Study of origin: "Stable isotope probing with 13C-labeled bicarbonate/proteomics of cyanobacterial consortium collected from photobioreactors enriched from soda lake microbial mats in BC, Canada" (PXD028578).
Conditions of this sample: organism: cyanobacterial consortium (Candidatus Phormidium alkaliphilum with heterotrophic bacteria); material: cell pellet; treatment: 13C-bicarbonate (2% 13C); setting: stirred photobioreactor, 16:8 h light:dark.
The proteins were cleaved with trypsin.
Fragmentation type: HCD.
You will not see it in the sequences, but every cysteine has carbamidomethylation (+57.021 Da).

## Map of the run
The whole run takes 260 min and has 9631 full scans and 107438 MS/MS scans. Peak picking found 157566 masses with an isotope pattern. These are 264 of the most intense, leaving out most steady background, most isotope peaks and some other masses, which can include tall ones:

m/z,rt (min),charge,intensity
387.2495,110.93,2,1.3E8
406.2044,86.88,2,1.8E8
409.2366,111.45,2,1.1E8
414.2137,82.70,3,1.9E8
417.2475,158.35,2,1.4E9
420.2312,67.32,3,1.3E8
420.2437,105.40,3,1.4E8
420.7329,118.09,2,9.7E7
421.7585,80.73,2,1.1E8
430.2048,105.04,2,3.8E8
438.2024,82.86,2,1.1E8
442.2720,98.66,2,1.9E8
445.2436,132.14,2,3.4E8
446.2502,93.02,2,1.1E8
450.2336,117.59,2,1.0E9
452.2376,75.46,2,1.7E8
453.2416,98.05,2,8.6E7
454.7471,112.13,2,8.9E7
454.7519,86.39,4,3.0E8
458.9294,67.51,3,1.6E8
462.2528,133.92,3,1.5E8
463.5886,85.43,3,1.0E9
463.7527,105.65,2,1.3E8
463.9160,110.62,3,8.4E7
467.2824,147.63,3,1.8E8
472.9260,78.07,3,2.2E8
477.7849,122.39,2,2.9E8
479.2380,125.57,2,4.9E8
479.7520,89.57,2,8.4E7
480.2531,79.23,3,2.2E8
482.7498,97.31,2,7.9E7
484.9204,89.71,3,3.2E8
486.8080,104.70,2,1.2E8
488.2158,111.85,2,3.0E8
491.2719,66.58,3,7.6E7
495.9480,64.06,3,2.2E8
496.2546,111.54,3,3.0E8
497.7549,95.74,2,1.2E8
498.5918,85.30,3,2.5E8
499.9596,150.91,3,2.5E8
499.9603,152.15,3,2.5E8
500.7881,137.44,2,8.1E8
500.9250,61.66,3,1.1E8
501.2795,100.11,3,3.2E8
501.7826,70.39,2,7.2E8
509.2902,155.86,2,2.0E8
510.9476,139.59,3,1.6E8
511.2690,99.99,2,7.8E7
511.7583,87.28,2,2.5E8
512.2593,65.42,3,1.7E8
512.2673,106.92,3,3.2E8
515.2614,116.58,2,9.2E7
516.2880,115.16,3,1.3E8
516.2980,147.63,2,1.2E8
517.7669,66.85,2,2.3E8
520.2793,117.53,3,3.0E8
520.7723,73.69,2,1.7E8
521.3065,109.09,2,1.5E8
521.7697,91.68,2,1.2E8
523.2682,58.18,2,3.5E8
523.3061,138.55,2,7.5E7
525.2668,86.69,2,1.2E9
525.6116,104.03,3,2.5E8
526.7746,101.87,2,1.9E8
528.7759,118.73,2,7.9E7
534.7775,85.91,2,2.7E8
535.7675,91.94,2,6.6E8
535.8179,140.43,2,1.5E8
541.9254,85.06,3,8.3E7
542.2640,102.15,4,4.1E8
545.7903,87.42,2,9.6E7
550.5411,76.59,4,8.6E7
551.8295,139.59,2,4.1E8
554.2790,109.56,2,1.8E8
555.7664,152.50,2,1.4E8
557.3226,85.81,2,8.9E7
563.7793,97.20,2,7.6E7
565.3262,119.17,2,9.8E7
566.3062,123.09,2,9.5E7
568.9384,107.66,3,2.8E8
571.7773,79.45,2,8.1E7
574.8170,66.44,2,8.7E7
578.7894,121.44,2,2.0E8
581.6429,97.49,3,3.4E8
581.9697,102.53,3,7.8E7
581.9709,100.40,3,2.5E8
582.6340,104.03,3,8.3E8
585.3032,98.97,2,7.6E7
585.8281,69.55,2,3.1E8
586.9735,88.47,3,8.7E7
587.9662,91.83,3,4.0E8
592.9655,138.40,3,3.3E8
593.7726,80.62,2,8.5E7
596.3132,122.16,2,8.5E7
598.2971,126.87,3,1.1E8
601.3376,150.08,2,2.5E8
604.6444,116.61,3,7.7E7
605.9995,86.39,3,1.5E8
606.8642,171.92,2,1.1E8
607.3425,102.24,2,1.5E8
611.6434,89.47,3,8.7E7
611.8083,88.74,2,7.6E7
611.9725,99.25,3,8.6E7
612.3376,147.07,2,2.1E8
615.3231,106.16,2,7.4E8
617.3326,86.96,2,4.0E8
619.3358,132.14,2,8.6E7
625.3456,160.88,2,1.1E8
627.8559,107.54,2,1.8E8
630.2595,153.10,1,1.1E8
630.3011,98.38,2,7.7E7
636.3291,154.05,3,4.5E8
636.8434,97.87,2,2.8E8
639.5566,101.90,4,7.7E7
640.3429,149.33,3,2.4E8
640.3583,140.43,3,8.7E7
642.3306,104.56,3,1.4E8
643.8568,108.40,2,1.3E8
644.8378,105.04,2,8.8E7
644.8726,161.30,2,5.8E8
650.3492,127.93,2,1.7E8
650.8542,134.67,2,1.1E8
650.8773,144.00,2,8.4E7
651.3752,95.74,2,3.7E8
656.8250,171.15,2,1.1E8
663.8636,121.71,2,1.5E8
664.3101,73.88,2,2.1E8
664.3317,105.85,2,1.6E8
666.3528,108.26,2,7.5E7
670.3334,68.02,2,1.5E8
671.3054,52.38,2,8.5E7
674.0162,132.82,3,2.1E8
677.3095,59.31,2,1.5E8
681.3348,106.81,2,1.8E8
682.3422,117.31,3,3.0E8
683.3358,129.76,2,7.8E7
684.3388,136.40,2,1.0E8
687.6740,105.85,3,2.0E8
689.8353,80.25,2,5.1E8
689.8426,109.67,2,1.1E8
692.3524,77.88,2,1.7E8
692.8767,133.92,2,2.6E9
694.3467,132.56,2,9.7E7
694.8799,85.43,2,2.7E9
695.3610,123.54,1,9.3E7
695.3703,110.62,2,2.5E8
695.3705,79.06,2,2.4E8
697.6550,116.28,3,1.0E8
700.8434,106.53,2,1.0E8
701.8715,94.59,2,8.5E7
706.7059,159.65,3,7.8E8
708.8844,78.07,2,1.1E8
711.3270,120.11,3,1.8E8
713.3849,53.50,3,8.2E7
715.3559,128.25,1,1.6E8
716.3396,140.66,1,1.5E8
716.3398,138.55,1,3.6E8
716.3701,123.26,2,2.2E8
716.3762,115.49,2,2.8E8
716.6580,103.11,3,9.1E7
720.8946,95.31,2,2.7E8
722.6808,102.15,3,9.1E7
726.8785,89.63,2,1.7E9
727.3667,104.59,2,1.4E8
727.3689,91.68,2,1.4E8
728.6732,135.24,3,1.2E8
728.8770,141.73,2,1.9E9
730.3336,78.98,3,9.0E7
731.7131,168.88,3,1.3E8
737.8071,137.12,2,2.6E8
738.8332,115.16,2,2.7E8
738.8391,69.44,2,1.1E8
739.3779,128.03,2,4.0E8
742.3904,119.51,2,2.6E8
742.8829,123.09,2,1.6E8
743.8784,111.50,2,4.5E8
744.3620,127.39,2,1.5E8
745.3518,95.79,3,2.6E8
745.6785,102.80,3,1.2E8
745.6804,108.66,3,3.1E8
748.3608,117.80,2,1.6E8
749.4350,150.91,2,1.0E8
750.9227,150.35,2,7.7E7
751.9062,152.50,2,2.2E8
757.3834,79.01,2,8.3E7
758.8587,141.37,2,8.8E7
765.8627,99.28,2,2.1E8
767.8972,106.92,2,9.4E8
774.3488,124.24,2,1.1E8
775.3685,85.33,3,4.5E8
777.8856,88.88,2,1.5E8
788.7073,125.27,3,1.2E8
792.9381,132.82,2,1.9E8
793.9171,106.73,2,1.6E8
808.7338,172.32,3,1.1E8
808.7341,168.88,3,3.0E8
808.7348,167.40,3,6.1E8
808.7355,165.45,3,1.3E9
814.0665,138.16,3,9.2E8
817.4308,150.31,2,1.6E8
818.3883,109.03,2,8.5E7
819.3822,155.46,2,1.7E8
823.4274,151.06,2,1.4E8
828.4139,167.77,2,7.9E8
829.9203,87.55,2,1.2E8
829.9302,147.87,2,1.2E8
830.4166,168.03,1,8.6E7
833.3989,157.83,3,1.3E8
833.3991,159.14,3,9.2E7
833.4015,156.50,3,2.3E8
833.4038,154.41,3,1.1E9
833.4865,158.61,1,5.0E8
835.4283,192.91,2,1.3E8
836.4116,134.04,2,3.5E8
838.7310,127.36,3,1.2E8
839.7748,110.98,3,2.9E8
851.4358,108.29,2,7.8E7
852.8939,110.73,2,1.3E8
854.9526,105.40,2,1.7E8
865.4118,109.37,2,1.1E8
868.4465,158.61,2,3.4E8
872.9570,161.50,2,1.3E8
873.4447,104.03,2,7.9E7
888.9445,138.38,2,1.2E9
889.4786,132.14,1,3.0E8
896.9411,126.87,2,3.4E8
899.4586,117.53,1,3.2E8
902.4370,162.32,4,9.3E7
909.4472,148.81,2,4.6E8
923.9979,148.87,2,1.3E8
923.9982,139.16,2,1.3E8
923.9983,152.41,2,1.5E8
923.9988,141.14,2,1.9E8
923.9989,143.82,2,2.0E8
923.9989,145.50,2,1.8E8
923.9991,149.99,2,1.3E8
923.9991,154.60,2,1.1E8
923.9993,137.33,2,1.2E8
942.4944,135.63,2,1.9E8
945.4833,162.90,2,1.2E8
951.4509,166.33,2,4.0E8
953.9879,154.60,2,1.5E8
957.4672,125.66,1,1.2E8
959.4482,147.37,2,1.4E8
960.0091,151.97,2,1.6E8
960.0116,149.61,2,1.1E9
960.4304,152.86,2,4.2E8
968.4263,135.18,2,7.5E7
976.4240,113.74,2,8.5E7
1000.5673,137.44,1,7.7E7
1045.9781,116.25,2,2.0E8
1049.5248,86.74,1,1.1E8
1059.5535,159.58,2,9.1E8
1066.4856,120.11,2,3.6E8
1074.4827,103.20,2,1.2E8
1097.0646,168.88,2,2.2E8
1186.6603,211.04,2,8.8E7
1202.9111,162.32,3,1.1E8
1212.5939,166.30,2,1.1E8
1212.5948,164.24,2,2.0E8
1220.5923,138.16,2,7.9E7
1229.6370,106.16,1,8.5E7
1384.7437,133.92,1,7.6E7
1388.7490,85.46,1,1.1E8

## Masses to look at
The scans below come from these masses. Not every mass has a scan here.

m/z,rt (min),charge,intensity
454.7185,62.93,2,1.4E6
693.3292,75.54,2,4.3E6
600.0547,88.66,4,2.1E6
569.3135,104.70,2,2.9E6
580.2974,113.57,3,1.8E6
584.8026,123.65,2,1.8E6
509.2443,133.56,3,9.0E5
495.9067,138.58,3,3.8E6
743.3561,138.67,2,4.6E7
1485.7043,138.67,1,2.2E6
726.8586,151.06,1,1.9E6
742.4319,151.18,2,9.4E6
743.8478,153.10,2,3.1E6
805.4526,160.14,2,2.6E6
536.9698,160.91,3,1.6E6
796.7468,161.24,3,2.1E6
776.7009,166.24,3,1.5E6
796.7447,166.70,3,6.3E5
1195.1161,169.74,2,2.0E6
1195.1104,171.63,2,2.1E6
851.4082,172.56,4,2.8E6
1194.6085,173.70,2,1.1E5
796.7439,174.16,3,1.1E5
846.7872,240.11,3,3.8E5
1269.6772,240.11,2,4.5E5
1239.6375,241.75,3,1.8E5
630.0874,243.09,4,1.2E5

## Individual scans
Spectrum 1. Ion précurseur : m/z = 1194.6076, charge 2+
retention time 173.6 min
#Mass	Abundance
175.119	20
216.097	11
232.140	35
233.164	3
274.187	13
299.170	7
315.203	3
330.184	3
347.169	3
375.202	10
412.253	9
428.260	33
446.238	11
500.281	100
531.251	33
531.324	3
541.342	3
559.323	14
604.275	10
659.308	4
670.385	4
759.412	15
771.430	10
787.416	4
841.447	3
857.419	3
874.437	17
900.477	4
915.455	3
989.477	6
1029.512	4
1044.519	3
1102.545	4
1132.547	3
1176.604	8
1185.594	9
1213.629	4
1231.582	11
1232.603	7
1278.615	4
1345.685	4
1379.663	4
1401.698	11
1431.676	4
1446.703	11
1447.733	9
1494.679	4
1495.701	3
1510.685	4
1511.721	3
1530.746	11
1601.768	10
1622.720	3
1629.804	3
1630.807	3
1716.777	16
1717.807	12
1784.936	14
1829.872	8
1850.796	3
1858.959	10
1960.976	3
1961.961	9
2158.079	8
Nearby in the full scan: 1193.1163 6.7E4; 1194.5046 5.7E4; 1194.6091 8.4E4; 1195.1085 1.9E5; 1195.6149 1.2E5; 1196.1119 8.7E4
Candidates:
- FLNALIDAEGIELDSKQPSN[Deamidated]GR | very high, 99%
Ion assignments:
- 232.140: y2
- 531.251: y5
- 175.119: y1
- 874.437: y8
- 1716.777: y16
- 559.323: b5
- 1530.746: y14
- 446.238: b4
- 1231.582: y11
- 1401.698: y13
- 1601.768: y15
- 375.202: b3
- 412.253: internal LNAL
- 1185.594: prec-H2O++
- 1829.872: y17
- 299.170: internal LNA
- 989.477: y9
- 659.308: y6
- 787.416: y7
- 1102.545: y10
- 841.447: b8-NH3
- 347.169: y3
- 857.419: y8-NH3
- 915.455: y17++
- 1044.519: b10
- 233.164: a2
- 531.324: a5

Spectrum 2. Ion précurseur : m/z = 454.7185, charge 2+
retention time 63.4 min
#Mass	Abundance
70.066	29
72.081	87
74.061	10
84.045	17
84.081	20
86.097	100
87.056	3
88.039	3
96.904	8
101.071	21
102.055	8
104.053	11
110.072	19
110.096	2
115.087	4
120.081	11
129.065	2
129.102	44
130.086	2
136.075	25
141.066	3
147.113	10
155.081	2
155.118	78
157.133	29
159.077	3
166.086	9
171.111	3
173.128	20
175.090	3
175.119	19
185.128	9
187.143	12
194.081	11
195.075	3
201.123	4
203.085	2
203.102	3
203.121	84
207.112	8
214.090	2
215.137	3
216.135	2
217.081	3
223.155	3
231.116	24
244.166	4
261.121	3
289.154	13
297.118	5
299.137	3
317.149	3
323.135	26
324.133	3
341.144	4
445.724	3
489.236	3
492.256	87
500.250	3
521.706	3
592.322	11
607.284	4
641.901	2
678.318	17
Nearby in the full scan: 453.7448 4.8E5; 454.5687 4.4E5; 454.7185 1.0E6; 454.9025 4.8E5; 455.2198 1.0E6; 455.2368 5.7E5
Candidates:
- VMADPYGR | low, 40%
Ion assignments:
- 492.256: y4
- 72.081: immonium V
- 203.121: a2
- 70.066: immonium P
- 136.075: immonium Y
- 231.116: b2
- 175.119: y1
- 678.318: y6
- 104.053: immonium M
- 607.284: y5
- 88.039: immonium D

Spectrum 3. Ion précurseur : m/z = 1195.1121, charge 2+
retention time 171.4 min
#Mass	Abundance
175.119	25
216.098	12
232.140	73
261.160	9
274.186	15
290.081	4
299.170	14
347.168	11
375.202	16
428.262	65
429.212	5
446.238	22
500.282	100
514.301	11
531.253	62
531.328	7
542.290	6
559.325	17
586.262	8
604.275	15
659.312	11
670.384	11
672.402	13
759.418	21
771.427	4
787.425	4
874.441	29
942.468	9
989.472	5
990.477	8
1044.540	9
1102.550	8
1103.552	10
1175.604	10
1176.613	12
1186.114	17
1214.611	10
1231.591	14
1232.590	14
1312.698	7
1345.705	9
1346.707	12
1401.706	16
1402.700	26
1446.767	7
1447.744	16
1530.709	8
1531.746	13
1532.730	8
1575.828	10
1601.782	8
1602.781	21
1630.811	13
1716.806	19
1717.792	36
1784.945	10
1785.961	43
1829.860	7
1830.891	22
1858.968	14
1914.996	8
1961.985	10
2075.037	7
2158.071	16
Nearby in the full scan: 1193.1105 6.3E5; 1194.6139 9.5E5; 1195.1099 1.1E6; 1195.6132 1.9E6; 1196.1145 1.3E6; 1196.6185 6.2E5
Candidates:
- FLNALIDAEGIELDSKQPSN[Deamidated]GR isolated at M+1 | high, 90%
Ion assignments:
- 232.140: y2
- 531.253: y5
- 874.441: y8
- 1402.700: y13 13C
- 175.119: y1
- 446.238: b4
- 1602.781: b15 13C
- 1716.806: y16
- 559.325: b5
- 1401.706: y13
- 375.202: b3
- 299.170: internal LNA
- 1232.590: y11 13C
- 1231.591: y11
- 672.402: b6
- 347.168: y3
- 659.312: y6
- 1103.552: y10 13C
- 261.160: b2
- 1044.540: b10
- 990.477: y9 13C
- 1102.550: y10
- 1601.782: b15
- 1829.860: y17
- 531.328: a5
- 542.290: b5-NH3
- 429.212: b4-NH3
- 989.472: y9
- 787.425: b7

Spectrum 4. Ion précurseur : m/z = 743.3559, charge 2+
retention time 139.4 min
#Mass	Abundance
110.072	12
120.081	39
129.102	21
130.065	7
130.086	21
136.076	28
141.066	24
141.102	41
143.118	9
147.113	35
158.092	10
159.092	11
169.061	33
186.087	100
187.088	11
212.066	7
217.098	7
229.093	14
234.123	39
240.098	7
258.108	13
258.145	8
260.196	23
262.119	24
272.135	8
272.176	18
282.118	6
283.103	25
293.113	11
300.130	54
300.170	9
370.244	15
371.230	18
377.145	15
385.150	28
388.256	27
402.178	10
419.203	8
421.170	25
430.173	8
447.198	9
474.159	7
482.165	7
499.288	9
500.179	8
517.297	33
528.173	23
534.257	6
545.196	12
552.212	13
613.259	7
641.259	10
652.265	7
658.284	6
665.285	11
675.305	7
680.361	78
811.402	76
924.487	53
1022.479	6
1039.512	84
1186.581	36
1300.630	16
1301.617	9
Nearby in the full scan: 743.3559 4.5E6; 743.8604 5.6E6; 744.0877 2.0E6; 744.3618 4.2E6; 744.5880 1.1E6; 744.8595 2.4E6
Candidates:
- ANNFDLMYEQIK | very high, 99%
Ion assignments:
- 186.087: b2
- 1039.512: y8
- 680.361: y5
- 811.402: y6
- 300.130: b3
- 924.487: y7
- 234.123: internal NF-CO
- 120.081: immonium F
- 1186.581: y9
- 147.113: y1
- 517.297: y4
- 169.061: b2-NH3
- 136.076: immonium Y
- 388.256: y3
- 421.170: internal YEQ
- 283.103: b3-NH3
- 262.119: internal NF
- 260.196: y2
- 129.102: y1-H2O
- 130.086: y1-NH3
- 371.230: y3-NH3
- 1300.630: y10
- 377.145: internal NFD
- 370.244: y3-H2O
- 229.093: internal NN
- 258.108: internal EQ
- 552.212: internal MYEQ
- 545.196: b5-NH3
- 293.113: internal YE
- 158.092: a2
- 499.288: y4-H2O
- 447.198: b4
- 419.203: a4
- 272.135: a3
- 430.173: b4-NH3
- 675.305: b6
- 240.098: internal EQ-H2O
- 1022.479: y8-NH3
- 658.284: b6-NH3
- 282.118: b3-H2O
- 534.257: internal YEQI

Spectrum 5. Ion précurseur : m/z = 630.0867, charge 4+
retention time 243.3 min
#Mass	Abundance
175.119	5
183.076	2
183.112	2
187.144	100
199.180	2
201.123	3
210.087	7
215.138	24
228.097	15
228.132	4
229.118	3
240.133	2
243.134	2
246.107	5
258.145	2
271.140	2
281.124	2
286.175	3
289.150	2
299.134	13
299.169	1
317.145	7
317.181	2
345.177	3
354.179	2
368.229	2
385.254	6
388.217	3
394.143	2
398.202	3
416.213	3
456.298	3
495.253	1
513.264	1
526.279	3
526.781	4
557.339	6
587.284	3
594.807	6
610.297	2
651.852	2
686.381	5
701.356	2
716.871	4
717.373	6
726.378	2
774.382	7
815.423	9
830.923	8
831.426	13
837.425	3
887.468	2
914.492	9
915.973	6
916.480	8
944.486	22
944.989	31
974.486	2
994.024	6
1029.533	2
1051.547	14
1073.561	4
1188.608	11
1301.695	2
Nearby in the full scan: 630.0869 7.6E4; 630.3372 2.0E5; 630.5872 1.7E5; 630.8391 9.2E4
Candidates:
- TLASSAVGGILDMIHHVEQ[Deamidated]TAPLR | very high, 99%
Ion assignments:
- 187.144: a2
- 944.989: y17++ 13C
- 215.138: b2
- 944.486: y17++
- 228.097: internal ASS-H2O
- 1051.547: y9
- 831.426: y14++ 13C
- 1188.608: y10
- 914.492: y8
- 815.423: y7
- 916.480: y16++ 13C
- 830.923: y14++
- 317.145: internal ASSA
- 774.382: y13++
- 594.807: y10++
- 915.973: y16++
- 557.339: y5
- 385.254: y3
- 717.373: y12++ 13C
- 994.024: y18++
- 175.119: y1
- 246.107: internal ASS
- 686.381: y6
- 716.871: y12++
- 228.132: internal AVG
- 526.781: y9++ 13C
- 286.175: b3
- 526.279: y9++
- 345.177: internal SSAV
- 201.123: internal LD-CO
- 229.118: internal LD
- 258.145: internal SAV
- 1301.695: y11
- 368.229: y3-NH3
- 1029.533: y19++
- 726.378: b9-H2O
- 887.468: y15++
- 240.133: internal SAV-H2O
- 513.264: b6-H2O

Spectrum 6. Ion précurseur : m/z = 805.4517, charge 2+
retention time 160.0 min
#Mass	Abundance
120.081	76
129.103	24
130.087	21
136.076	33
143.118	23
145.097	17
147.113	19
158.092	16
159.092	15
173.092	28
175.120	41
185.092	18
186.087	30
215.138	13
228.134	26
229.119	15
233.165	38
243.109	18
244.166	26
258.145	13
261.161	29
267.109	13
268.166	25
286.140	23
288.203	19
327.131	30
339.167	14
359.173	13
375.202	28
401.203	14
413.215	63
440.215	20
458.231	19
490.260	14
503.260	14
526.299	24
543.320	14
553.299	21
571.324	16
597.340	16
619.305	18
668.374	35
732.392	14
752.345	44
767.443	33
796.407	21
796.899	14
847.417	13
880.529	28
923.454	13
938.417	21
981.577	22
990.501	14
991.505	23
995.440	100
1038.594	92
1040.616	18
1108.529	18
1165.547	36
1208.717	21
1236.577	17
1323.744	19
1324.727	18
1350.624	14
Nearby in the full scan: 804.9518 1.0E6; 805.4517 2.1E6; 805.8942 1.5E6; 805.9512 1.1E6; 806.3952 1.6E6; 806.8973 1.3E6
Candidates:
- ATLDGLGTLVAAIHEK isolated at M+1 | very high, 99%
Ion assignments:
- 1038.594: y10
- 413.215: y3
- 668.374: y6
- 767.443: y7
- 880.529: y8
- 173.092: b2
- 228.134: internal GLG
- 268.166: b3-H2O
- 129.103: y1-H2O
- 526.299: y4
- 286.140: internal LDG
- 981.577: y9
- 130.087: y1-NH3
- 553.299: b6-H2O
- 440.215: b5-H2O
- 458.231: b5
- 1323.744: y13
- 147.113: y1
- 145.097: a2
- 597.340: y5
- 401.203: b4
- 258.145: y2-H2O

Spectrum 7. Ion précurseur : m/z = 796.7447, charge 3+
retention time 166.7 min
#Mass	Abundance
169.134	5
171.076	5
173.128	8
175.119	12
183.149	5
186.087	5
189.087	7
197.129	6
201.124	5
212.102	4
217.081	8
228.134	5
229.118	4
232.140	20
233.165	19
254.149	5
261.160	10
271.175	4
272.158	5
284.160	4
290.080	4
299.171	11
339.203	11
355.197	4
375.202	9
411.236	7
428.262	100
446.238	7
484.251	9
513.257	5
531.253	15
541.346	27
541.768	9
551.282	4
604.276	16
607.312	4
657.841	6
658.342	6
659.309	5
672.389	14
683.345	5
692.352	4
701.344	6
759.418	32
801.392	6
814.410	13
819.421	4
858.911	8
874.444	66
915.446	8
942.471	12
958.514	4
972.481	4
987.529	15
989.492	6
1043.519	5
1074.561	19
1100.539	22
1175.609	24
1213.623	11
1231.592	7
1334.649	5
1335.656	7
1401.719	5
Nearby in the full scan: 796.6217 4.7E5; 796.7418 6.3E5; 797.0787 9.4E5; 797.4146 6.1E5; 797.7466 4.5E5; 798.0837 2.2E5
Same neutral mass as scan 1, in a different charge state, but 7 min earlier. Shared peaks include scan 1's b4, y1, y2, y5, y6, y8, y11 and y17++.
Candidates:
- FLNALIDAEGIELDSKQPSN[Deamidated]GR | high, 95%
Ion assignments:
- 874.444: y8
- 232.140: y2
- 233.165: a2
- 531.253: y5
- 175.119: y1
- 299.171: internal LNA
- 261.160: b2
- 375.202: b3
- 915.446: y17++
- 858.911: y16++
- 446.238: b4
- 1231.592: y11
- 801.392: y15++
- 701.344: y13++
- 659.309: y6
- 692.352: y13-H2O++

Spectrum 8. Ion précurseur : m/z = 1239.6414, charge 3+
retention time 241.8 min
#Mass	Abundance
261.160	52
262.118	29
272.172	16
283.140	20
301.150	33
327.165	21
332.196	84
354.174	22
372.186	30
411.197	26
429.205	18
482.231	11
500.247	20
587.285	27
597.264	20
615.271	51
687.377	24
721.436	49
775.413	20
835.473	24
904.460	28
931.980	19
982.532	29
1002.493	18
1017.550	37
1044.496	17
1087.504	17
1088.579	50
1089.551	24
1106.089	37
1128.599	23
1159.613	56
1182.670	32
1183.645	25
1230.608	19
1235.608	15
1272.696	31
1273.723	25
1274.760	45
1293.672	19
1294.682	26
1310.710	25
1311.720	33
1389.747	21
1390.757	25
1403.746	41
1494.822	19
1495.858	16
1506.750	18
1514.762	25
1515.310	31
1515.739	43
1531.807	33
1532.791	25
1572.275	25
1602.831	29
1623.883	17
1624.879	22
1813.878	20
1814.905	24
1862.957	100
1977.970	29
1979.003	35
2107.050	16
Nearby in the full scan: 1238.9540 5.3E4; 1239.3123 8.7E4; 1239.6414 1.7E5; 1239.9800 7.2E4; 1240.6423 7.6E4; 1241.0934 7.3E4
Candidates:
- LFAIQNPTQDLQFTDMEVEAIQSLFNPHQVLK isolated at M+2 | high, 85%
Ion assignments:
- 332.196: b3
- 261.160: b2
- 721.436: y6
- 1311.720: y11 13C
- 1182.670: y10
- 982.532: y8
- 1294.682: y11-NH3 13C
- 1310.710: y11
- 1514.762: y26++
- 687.377: b6
- 835.473: y7
- 1624.879: y14 13C
- 327.165: internal PTQ
- 1293.672: y11-NH3
- 1494.822: y13
- 1623.883: y14

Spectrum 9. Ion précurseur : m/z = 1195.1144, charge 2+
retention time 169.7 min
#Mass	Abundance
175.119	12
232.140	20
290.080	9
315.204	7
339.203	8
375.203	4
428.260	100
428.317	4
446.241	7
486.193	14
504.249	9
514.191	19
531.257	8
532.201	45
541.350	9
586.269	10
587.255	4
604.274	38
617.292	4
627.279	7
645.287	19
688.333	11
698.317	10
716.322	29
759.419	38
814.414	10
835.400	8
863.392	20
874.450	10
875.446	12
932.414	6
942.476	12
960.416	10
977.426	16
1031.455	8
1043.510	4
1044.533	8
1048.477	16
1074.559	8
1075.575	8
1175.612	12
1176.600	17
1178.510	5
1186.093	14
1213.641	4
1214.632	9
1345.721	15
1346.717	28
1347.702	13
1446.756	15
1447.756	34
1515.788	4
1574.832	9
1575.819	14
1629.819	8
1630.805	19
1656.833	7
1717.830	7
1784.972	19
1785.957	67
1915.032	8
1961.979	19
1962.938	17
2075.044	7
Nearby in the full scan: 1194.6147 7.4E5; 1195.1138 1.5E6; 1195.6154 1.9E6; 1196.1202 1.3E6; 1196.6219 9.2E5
Candidates:
- FLNALIDAEGIELDSKQPSN[Deamidated]GR isolated at M+1 | very low, 35%
Ion assignments:
- 232.140: y2
- 1186.093: prec-NH3++
- 175.119: y1
- 875.446: y8 13C
- 874.450: y8
- 1044.533: b10
- 531.257: y5
- 446.241: b4
- 375.203: b3

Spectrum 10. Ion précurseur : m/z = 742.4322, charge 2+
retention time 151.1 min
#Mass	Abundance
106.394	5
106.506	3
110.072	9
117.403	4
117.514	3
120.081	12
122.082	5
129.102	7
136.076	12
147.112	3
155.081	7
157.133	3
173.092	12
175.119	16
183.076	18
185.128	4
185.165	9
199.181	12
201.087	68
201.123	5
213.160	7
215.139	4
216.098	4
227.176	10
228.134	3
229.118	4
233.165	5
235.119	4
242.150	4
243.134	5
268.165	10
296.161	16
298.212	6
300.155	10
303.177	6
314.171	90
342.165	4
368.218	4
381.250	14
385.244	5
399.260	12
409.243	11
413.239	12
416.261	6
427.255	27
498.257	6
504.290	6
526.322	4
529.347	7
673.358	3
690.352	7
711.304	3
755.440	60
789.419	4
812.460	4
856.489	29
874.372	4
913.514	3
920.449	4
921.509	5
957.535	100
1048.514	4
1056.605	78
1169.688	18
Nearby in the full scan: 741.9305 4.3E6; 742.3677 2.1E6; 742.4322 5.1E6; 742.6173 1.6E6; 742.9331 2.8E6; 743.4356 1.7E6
Candidates:
- EALIVTTPEIAAVR isolated at M+1 | very high, 99%
Ion assignments:
- 957.535: y9
- 314.171: b3
- 1056.605: y10
- 201.087: b2
- 755.440: y7
- 856.489: y8
- 427.255: b4
- 183.076: b2-H2O
- 1169.688: y11
- 175.119: y1
- 296.161: b3-H2O
- 173.092: a2
- 399.260: a4
- 199.181: internal LI-CO
- 409.243: b4-H2O
- 300.155: internal TTP
- 227.176: internal LI
- 185.165: internal IV-CO
- 213.160: internal IV
- 529.347: y5
- 298.212: internal ALI
- 416.261: y4
- 201.123: internal VT
- 243.134: internal EI
- 185.128: internal AL
- 215.139: internal EI-CO
- 242.150: internal AAV
- 526.322: b5
- 157.133: internal AL-CO

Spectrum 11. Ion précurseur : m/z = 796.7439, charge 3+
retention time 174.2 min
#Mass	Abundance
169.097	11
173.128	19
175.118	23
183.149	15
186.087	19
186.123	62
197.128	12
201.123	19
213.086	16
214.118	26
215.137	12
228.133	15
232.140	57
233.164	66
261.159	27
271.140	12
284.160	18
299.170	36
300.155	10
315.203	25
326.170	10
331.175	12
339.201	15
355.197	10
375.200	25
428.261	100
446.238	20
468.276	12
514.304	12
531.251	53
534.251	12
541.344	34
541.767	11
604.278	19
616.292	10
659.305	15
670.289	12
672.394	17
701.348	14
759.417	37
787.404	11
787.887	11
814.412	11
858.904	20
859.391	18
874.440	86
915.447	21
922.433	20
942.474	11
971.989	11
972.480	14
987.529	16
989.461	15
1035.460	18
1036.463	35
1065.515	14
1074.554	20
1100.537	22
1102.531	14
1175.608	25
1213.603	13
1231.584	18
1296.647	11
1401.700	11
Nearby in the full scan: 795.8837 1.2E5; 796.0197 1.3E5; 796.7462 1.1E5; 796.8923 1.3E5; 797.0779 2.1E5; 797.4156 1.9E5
The same precursor as scan 7, but 7 min later. Recurring here: that scan's y2, y5, y6, y8, y11, y13++, y16++ and y17++.
Candidates:
- FLNALIDAEGIELDSKQPSN[Deamidated]GR | very high, 98%
Ion assignments:
- 874.440: y8
- 233.164: a2
- 232.140: y2
- 531.251: y5
- 299.170: internal LNA
- 261.159: b2
- 375.200: b3
- 175.118: y1
- 915.447: y17++
- 446.238: b4
- 858.904: y16++
- 1231.584: y11
- 989.461: y9
- 659.305: y6
- 1102.531: y10
- 701.348: y13++
- 787.404: y7
- 1401.700: y13
- 971.989: y18++
- 616.292: y11++
- 300.155: internal IDA

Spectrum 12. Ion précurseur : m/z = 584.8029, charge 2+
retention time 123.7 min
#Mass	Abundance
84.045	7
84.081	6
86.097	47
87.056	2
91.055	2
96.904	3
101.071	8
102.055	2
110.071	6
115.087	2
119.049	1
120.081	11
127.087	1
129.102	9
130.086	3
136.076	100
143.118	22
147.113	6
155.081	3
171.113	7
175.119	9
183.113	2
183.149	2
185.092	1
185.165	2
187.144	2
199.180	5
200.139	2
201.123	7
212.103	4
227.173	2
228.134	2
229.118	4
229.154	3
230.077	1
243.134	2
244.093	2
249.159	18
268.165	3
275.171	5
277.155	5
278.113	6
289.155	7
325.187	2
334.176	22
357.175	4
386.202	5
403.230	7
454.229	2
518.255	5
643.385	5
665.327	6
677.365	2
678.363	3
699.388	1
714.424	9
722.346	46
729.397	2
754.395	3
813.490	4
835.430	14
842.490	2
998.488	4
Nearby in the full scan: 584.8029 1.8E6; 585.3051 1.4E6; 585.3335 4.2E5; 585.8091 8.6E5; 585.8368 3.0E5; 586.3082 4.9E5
Candidates:
- GLYLGFDQGAK | very high, 99%
Ion assignments:
- 136.076: immonium Y
- 86.097: immonium L/I
- 722.346: y7
- 143.118: a2
- 334.176: b3
- 249.159: internal LY-CO
- 835.430: y8
- 120.081: immonium F
- 129.102: y1-H2O
- 101.071: immonium Q
- 403.230: y4
- 84.045: immonium Q-NH3
- 201.123: y2-NH3
- 171.113: b2
- 84.081: immonium K-NH3
- 665.327: y6
- 147.113: y1
- 275.171: y3
- 518.255: y5
- 386.202: y4-NH3
- 277.155: internal LY
- 998.488: y9
- 130.086: y1-NH3
- 200.139: y2-H2O
- 244.093: internal DQ

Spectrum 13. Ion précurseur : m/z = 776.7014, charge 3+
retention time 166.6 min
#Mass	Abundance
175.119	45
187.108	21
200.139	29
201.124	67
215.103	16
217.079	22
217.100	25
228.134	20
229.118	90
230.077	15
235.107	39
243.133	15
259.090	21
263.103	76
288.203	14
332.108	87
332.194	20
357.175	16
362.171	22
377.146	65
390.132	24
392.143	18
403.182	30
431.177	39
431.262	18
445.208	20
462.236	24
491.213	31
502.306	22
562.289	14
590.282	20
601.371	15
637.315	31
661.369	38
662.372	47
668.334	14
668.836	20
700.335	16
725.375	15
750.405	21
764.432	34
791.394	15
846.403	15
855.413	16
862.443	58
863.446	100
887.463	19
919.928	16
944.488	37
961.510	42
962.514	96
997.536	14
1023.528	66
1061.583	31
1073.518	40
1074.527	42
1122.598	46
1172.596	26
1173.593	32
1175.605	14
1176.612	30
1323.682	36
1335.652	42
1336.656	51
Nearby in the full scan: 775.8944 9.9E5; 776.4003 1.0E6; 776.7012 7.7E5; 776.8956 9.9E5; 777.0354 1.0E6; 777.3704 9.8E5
Candidates:
- FDNLEEMIYVEGHLSNTSTK isolated at M+1 | high, 90%
Ion assignments:
- 263.103: b2
- 377.146: b3
- 1336.656: y12 13C
- 1335.652: y12
- 1074.527: y10 13C
- 1073.518: y10
- 235.107: a2
- 944.488: y9
- 1173.593: y11 13C
- 637.315: y6
- 1172.596: y11
- 390.132: internal EEM
- 750.405: y7
- 668.836: y12++ 13C
- 887.463: y8
- 357.175: internal NLE
- 846.403: y15-NH3++
- 668.334: y12++

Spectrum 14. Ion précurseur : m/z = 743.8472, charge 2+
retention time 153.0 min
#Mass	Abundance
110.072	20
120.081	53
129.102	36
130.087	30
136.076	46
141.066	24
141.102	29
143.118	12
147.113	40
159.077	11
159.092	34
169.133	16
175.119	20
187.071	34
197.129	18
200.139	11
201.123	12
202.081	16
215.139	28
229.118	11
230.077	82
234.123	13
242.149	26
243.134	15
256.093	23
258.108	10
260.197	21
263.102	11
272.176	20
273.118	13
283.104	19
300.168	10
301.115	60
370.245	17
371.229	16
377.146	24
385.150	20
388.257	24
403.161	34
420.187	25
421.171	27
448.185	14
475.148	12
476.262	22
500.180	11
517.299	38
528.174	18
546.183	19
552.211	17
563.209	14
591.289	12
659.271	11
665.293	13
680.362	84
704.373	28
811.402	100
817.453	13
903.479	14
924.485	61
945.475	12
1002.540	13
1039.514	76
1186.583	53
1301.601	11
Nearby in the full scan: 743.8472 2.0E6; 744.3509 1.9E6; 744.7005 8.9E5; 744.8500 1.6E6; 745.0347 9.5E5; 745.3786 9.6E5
Compared with scan 4, this peptide measures about 0.98 Da heavier. Recurring here: scan 4's y2, y3, y4, y5, y6, y7, y8 and y9. Moved by the same mass: that scan's b2 to 187.071, b3 to 301.115, b4 to 448.185.
Candidates:
- AN[Deamidated]NFDLMYEQIK | high, 90%
- ANN[Deamidated]FDLMYEQIK | very low, 5%
Ion assignments (first sequence):
- 811.402: y6
- 680.362: y5
- 230.077: internal N[Deamidated]N
- 1039.514: y8
- 924.485: y7
- 301.115: b3
- 120.081: immonium F
- 1186.583: y9
- 136.076: immonium Y
- 147.113: y1
- 517.299: y4
- 129.102: y1-H2O
- 403.161: internal YEQ-H2O
- 187.071: b2
- 130.087: y1-NH3
- 421.171: internal YEQ
- 242.149: internal QI
- 420.187: a4
- 377.146: internal N[Deamidated]NF
- 388.257: y3
- 260.197: y2
- 546.183: b5-NH3
- 283.104: b3-H2O
- 370.245: y3-H2O
- 552.211: internal MYEQ
- 371.229: y3-NH3
- 202.081: internal N[Deamidated]N-CO
- 563.209: b5
- 448.185: b4
- 273.118: a3
- 201.123: internal DL-CO
- 159.077: a2
- 229.118: internal DL
- 263.102: internal FD
- 659.271: b6-NH3
- 258.108: internal EQ

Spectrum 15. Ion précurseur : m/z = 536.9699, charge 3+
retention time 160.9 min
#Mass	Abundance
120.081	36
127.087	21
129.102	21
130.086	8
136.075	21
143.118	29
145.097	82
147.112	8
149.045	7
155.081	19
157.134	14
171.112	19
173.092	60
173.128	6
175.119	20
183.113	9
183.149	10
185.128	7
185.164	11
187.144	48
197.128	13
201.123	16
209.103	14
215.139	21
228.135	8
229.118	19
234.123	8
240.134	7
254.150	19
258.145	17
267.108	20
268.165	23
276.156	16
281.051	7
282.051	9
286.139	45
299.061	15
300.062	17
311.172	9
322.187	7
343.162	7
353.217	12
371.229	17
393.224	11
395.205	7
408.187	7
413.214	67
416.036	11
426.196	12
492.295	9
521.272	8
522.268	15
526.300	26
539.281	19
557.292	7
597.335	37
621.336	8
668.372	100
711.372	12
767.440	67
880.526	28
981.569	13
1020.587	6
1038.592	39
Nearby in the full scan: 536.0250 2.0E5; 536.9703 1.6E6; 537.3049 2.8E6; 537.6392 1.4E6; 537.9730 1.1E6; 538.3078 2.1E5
Candidates:
- ATLDGLGTLVAAIHEK | very high, 99%
Ion assignments:
- 668.372: y6
- 145.097: a2
- 767.440: y7
- 413.214: y3
- 173.092: b2
- 187.144: internal TL-CO
- 286.139: internal LDG
- 1038.592: y10
- 597.335: y5
- 143.118: internal GL-CO
- 880.526: y8
- 526.300: y4
- 268.165: b3-H2O
- 129.102: y1-H2O
- 215.139: internal TL
- 267.108: internal HE
- 229.118: internal LD
- 171.112: internal GL
- 155.081: b2-H2O
- 258.145: y2-H2O
- 371.229: internal GTLV
- 276.156: y2
- 201.123: internal LD-CO
- 157.134: internal AI-CO
- 981.569: y9
- 197.128: internal TL-H2O
- 711.372: b8-H2O
- 393.224: internal AAIH
- 130.086: y1-NH3
- 147.112: y1
- 228.135: internal GLG
- 395.205: y3-H2O
- 343.162: internal DGLG
- 185.128: internal AI
- 322.187: internal AIH
- 1020.587: y10-H2O

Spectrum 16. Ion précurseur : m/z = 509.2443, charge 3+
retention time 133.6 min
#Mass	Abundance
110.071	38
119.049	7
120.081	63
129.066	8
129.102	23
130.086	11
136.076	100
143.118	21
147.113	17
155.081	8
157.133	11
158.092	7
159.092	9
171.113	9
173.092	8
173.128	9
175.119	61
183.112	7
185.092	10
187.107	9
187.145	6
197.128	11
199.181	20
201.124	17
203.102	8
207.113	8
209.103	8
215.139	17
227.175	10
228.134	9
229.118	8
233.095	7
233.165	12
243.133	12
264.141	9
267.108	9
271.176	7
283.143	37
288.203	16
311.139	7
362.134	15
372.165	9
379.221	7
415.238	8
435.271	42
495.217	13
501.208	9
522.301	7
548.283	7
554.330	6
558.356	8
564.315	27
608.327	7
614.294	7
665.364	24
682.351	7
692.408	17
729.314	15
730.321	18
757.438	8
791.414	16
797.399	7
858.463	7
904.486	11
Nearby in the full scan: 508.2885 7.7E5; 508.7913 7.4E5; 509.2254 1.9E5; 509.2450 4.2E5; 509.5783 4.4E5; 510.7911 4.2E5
Candidates:
- YAHELDMTEFIR isolated at M+1 | very high, 99%
Ion assignments:
- 136.076: immonium Y
- 120.081: immonium F
- 175.119: y1
- 435.271: y3
- 110.071: immonium H
- 564.315: y4
- 665.364: y5
- 730.321: b6 13C
- 201.124: internal LD-CO
- 215.139: internal EL-CO
- 288.203: y2
- 729.314: b6
- 495.217: internal HELD
- 243.133: internal EL
- 372.165: b3
- 501.208: b4
- 267.108: internal HE
- 229.118: internal LD
- 207.113: a2
- 209.103: internal AH
- 271.176: y2-NH3
- 233.095: internal MT
- 158.092: y1-NH3
- 614.294: b5

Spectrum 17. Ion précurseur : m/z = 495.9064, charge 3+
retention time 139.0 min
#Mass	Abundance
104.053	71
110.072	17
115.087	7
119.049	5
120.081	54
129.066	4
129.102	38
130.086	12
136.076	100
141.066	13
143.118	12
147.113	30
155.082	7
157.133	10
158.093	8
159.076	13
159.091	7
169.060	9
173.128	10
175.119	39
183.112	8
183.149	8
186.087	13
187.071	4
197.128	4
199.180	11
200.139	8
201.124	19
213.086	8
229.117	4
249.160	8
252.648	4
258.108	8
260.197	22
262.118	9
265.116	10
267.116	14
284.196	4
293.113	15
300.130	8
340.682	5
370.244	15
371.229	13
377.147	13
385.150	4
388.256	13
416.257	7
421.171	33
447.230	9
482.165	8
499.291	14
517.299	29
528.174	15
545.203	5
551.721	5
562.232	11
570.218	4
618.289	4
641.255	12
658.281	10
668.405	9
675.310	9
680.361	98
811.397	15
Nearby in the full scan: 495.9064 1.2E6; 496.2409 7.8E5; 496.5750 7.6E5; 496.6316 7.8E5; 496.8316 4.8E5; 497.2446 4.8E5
The same neutral mass as scan 4, at another charge and at about the same time. Shared peaks include scan 4's b3, b6, y1, y2, y3, y4, y5 and y6.
Candidates:
- ANNFDLMYEQIK | very high, 99%
Ion assignments:
- 136.076: immonium Y
- 680.361: y5
- 104.053: immonium M
- 120.081: immonium F
- 129.102: y1-H2O
- 421.171: internal YEQ
- 147.113: y1
- 517.299: y4
- 260.197: y2
- 201.124: internal DL-CO
- 370.244: y3-H2O
- 293.113: internal YE
- 811.397: y6
- 499.291: y4-H2O
- 377.147: internal NFD
- 388.256: y3
- 371.229: y3-NH3
- 186.087: b2
- 130.086: y1-NH3
- 562.232: b5
- 658.281: b6-NH3
- 265.116: internal YE-CO
- 262.118: internal NF
- 169.060: b2-NH3
- 675.310: b6
- 258.108: internal EQ
- 158.093: a2
- 300.130: b3
- 340.682: y5++
- 545.203: b5-NH3
- 229.117: internal DL

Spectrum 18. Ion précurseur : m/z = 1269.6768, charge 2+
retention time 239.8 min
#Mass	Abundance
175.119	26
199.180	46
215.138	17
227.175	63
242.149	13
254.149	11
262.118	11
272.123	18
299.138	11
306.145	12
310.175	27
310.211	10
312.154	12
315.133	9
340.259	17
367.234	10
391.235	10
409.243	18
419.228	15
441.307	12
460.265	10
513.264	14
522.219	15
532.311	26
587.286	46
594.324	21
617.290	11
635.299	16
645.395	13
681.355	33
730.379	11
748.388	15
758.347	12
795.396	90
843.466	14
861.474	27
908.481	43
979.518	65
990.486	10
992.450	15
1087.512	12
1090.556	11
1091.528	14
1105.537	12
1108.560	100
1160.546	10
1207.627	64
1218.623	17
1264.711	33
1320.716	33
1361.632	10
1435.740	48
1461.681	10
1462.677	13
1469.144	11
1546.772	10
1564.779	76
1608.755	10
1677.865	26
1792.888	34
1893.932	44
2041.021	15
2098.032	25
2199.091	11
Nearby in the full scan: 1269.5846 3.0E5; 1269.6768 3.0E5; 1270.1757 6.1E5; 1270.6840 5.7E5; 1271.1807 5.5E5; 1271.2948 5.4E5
Candidates:
- IILTGFTDIEDLVEAINSGQVYK | very high, 99%
Ion assignments:
- 1108.560: y10
- 795.396: y7
- 1564.779: y14
- 979.518: y9
- 1207.627: y11
- 227.175: b2
- 1435.740: y13
- 199.180: a2
- 1893.932: y17
- 908.481: y8
- 1792.888: y16
- 681.355: y6
- 1320.716: y12
- 310.175: y2
- 861.474: b8
- 1677.865: y15
- 2098.032: y19
- 594.324: y5
- 409.243: y3
- 1218.623: b11
- 215.138: internal LT
- 340.259: b3
- 419.228: internal LTGF
- 2041.021: y18
- 843.466: b8-H2O
- 1091.528: y10-NH3
- 645.395: b6
- 441.307: b4
- 306.145: internal TGF
- 1090.556: y10-H2O
- 2199.091: y20
- 391.235: y3-H2O
- 1546.772: y14-H2O

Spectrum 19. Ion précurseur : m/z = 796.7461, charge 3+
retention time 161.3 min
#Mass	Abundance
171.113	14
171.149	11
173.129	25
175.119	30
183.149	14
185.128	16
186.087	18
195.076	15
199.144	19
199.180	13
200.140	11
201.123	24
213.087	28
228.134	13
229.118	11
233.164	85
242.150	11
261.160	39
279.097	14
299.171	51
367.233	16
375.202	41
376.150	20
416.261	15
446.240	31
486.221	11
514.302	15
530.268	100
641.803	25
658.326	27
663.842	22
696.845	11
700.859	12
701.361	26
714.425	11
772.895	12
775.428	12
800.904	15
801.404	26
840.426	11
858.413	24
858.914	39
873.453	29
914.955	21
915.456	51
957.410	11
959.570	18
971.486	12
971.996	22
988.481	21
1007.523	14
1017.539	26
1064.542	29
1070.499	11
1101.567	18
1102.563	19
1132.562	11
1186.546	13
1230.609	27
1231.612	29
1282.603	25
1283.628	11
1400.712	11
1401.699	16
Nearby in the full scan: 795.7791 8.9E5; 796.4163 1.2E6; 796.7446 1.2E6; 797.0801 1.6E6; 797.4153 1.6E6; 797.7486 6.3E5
Candidates:
- FLNALIDAEGIELDSKQPSNGR isolated at M+1 | very high, 99%
Ion assignments:
- 530.268: y5
- 233.164: a2
- 299.171: internal LNA
- 915.456: y17++ 13C
- 375.202: b3
- 858.914: y16++ 13C
- 261.160: b2
- 446.240: b4
- 175.119: y1
- 873.453: y8
- 1231.612: y11 13C
- 658.326: y6
- 1230.609: y11
- 701.361: y13++ 13C
- 801.404: y15++ 13C
- 858.413: y16++
- 201.123: internal ID-CO
- 663.842: y12-NH3++
- 988.481: y9
- 914.955: y17++
- 1102.563: y10 13C
- 1101.567: y10
- 186.087: internal NA
- 185.128: internal AL
- 800.904: y15++
- 171.113: internal GI
- 228.134: internal LN
- 700.859: y13++
- 229.118: internal ID
- 1400.712: y13
- 200.140: internal LN-CO

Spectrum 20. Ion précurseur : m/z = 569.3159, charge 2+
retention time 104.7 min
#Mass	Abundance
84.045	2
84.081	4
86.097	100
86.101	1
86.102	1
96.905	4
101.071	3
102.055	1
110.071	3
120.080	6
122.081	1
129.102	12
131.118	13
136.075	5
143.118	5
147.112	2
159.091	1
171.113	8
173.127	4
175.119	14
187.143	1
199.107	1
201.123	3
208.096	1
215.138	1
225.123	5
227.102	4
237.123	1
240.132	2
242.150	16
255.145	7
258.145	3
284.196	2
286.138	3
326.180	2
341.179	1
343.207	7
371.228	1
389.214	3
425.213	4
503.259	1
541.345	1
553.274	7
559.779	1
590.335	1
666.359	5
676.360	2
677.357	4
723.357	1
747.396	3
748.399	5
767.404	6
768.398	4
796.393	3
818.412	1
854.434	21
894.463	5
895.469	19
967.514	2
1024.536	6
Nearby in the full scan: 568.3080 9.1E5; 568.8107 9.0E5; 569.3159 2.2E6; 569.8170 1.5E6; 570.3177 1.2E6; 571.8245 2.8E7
Candidates:
- IGISTIQSYR | very high, 99%
Ion assignments:
- 86.097: immonium L/I
- 854.434: y7
- 175.119: y1
- 171.113: b2
- 553.274: y4
- 767.404: y6
- 1024.536: y9
- 143.118: a2
- 136.075: immonium Y
- 666.359: y5
- 425.213: y3
- 173.127: internal IS-CO
- 101.071: immonium Q
- 258.145: internal GIS
- 201.123: internal IS
- 284.196: b3
- 240.132: internal GIS-H2O
- 84.045: immonium Q-NH3
- 967.514: y8
- 371.228: b4
- 215.138: internal TI
- 187.143: internal TI-CO
Likely also present: LQFASTVVDR, charge 2, m/z 568.31; its peaks: b2 242.150, y3 389.214, y6 676.360, y7 747.396, y8 894.463

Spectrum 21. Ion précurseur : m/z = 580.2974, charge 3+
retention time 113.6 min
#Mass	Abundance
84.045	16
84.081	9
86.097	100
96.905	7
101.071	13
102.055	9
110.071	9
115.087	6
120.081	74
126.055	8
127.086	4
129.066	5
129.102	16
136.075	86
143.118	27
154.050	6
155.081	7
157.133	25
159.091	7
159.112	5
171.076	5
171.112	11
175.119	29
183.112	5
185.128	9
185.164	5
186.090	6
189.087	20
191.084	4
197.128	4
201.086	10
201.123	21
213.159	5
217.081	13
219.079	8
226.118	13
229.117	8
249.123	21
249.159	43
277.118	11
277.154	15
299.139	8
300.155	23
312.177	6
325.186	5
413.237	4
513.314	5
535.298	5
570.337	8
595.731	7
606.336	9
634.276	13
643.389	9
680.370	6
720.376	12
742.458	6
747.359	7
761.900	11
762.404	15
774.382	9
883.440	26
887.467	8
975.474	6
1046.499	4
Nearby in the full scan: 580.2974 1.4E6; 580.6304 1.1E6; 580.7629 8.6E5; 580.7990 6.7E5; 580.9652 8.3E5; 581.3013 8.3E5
Candidates:
- SEYYLRDEIGPLQR | moderate, 75%
Ion assignments:
- 86.097: immonium L/I
- 136.075: immonium Y
- 175.119: y1
- 300.155: internal EIG
- 189.087: a2
- 84.045: immonium E-H2O
- 762.404: y12++ 13C
- 277.154: y5-NH3++
- 101.071: immonium Q
- 217.081: b2
- 761.900: y12++
- 102.055: immonium E
- 570.337: y5
- 680.370: y11++
- 513.314: y4

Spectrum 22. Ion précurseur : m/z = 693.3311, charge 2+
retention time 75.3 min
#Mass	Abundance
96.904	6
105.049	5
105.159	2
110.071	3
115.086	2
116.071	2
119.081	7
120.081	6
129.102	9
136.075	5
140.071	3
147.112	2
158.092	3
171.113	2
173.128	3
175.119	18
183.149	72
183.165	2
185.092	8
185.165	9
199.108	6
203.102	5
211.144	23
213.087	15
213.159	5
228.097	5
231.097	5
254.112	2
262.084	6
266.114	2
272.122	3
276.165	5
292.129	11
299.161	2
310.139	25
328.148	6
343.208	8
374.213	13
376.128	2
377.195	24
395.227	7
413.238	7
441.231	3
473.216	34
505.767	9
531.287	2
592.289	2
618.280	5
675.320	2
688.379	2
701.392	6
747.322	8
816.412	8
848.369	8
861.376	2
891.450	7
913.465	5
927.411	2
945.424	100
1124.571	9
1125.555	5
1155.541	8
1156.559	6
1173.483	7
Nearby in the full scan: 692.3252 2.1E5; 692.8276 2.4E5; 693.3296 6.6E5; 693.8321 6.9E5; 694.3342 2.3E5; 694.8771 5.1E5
Candidates: none found

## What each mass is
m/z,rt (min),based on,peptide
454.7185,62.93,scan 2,VMADPYGR (only a guess)
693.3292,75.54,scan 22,no label
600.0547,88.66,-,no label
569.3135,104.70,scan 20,IGISTIQSYR
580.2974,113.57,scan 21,SEYYLRDEIGPLQR (uncertain)
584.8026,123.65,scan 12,GLYLGFDQGAK
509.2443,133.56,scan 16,YAHELDMTEFIR isolated at M+1
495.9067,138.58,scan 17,ANNFDLMYEQIK
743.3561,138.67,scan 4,ANNFDLMYEQIK
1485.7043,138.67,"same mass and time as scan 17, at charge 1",ANNFDLMYEQIK
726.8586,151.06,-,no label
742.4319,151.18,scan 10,EALIVTTPEIAAVR isolated at M+1
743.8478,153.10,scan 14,AN[Deamidated]NFDLMYEQIK (site uncertain)
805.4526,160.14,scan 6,ATLDGLGTLVAAIHEK isolated at M+1
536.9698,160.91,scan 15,ATLDGLGTLVAAIHEK
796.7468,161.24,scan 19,FLNALIDAEGIELDSKQPSNGR isolated at M+1
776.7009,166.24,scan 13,FDNLEEMIYVEGHLSNTSTK isolated at M+1
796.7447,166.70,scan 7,FLNALIDAEGIELDSKQPSN[Deamidated]GR
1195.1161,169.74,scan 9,FLNALIDAEGIELDSKQPSN[Deamidated]GR isolated at M+1 (only a guess)
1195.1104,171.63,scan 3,FLNALIDAEGIELDSKQPSN[Deamidated]GR isolated at M+1
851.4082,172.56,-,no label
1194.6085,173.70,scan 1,FLNALIDAEGIELDSKQPSN[Deamidated]GR
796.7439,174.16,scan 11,FLNALIDAEGIELDSKQPSN[Deamidated]GR
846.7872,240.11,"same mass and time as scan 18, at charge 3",IILTGFTDIEDLVEAINSGQVYK
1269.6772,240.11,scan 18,IILTGFTDIEDLVEAINSGQVYK
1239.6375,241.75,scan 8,LFAIQNPTQDLQFTDMEVEAIQSLFNPHQVLK isolated at M+2
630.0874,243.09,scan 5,TLASSAVGGILDMIHHVEQ[Deamidated]TAPLR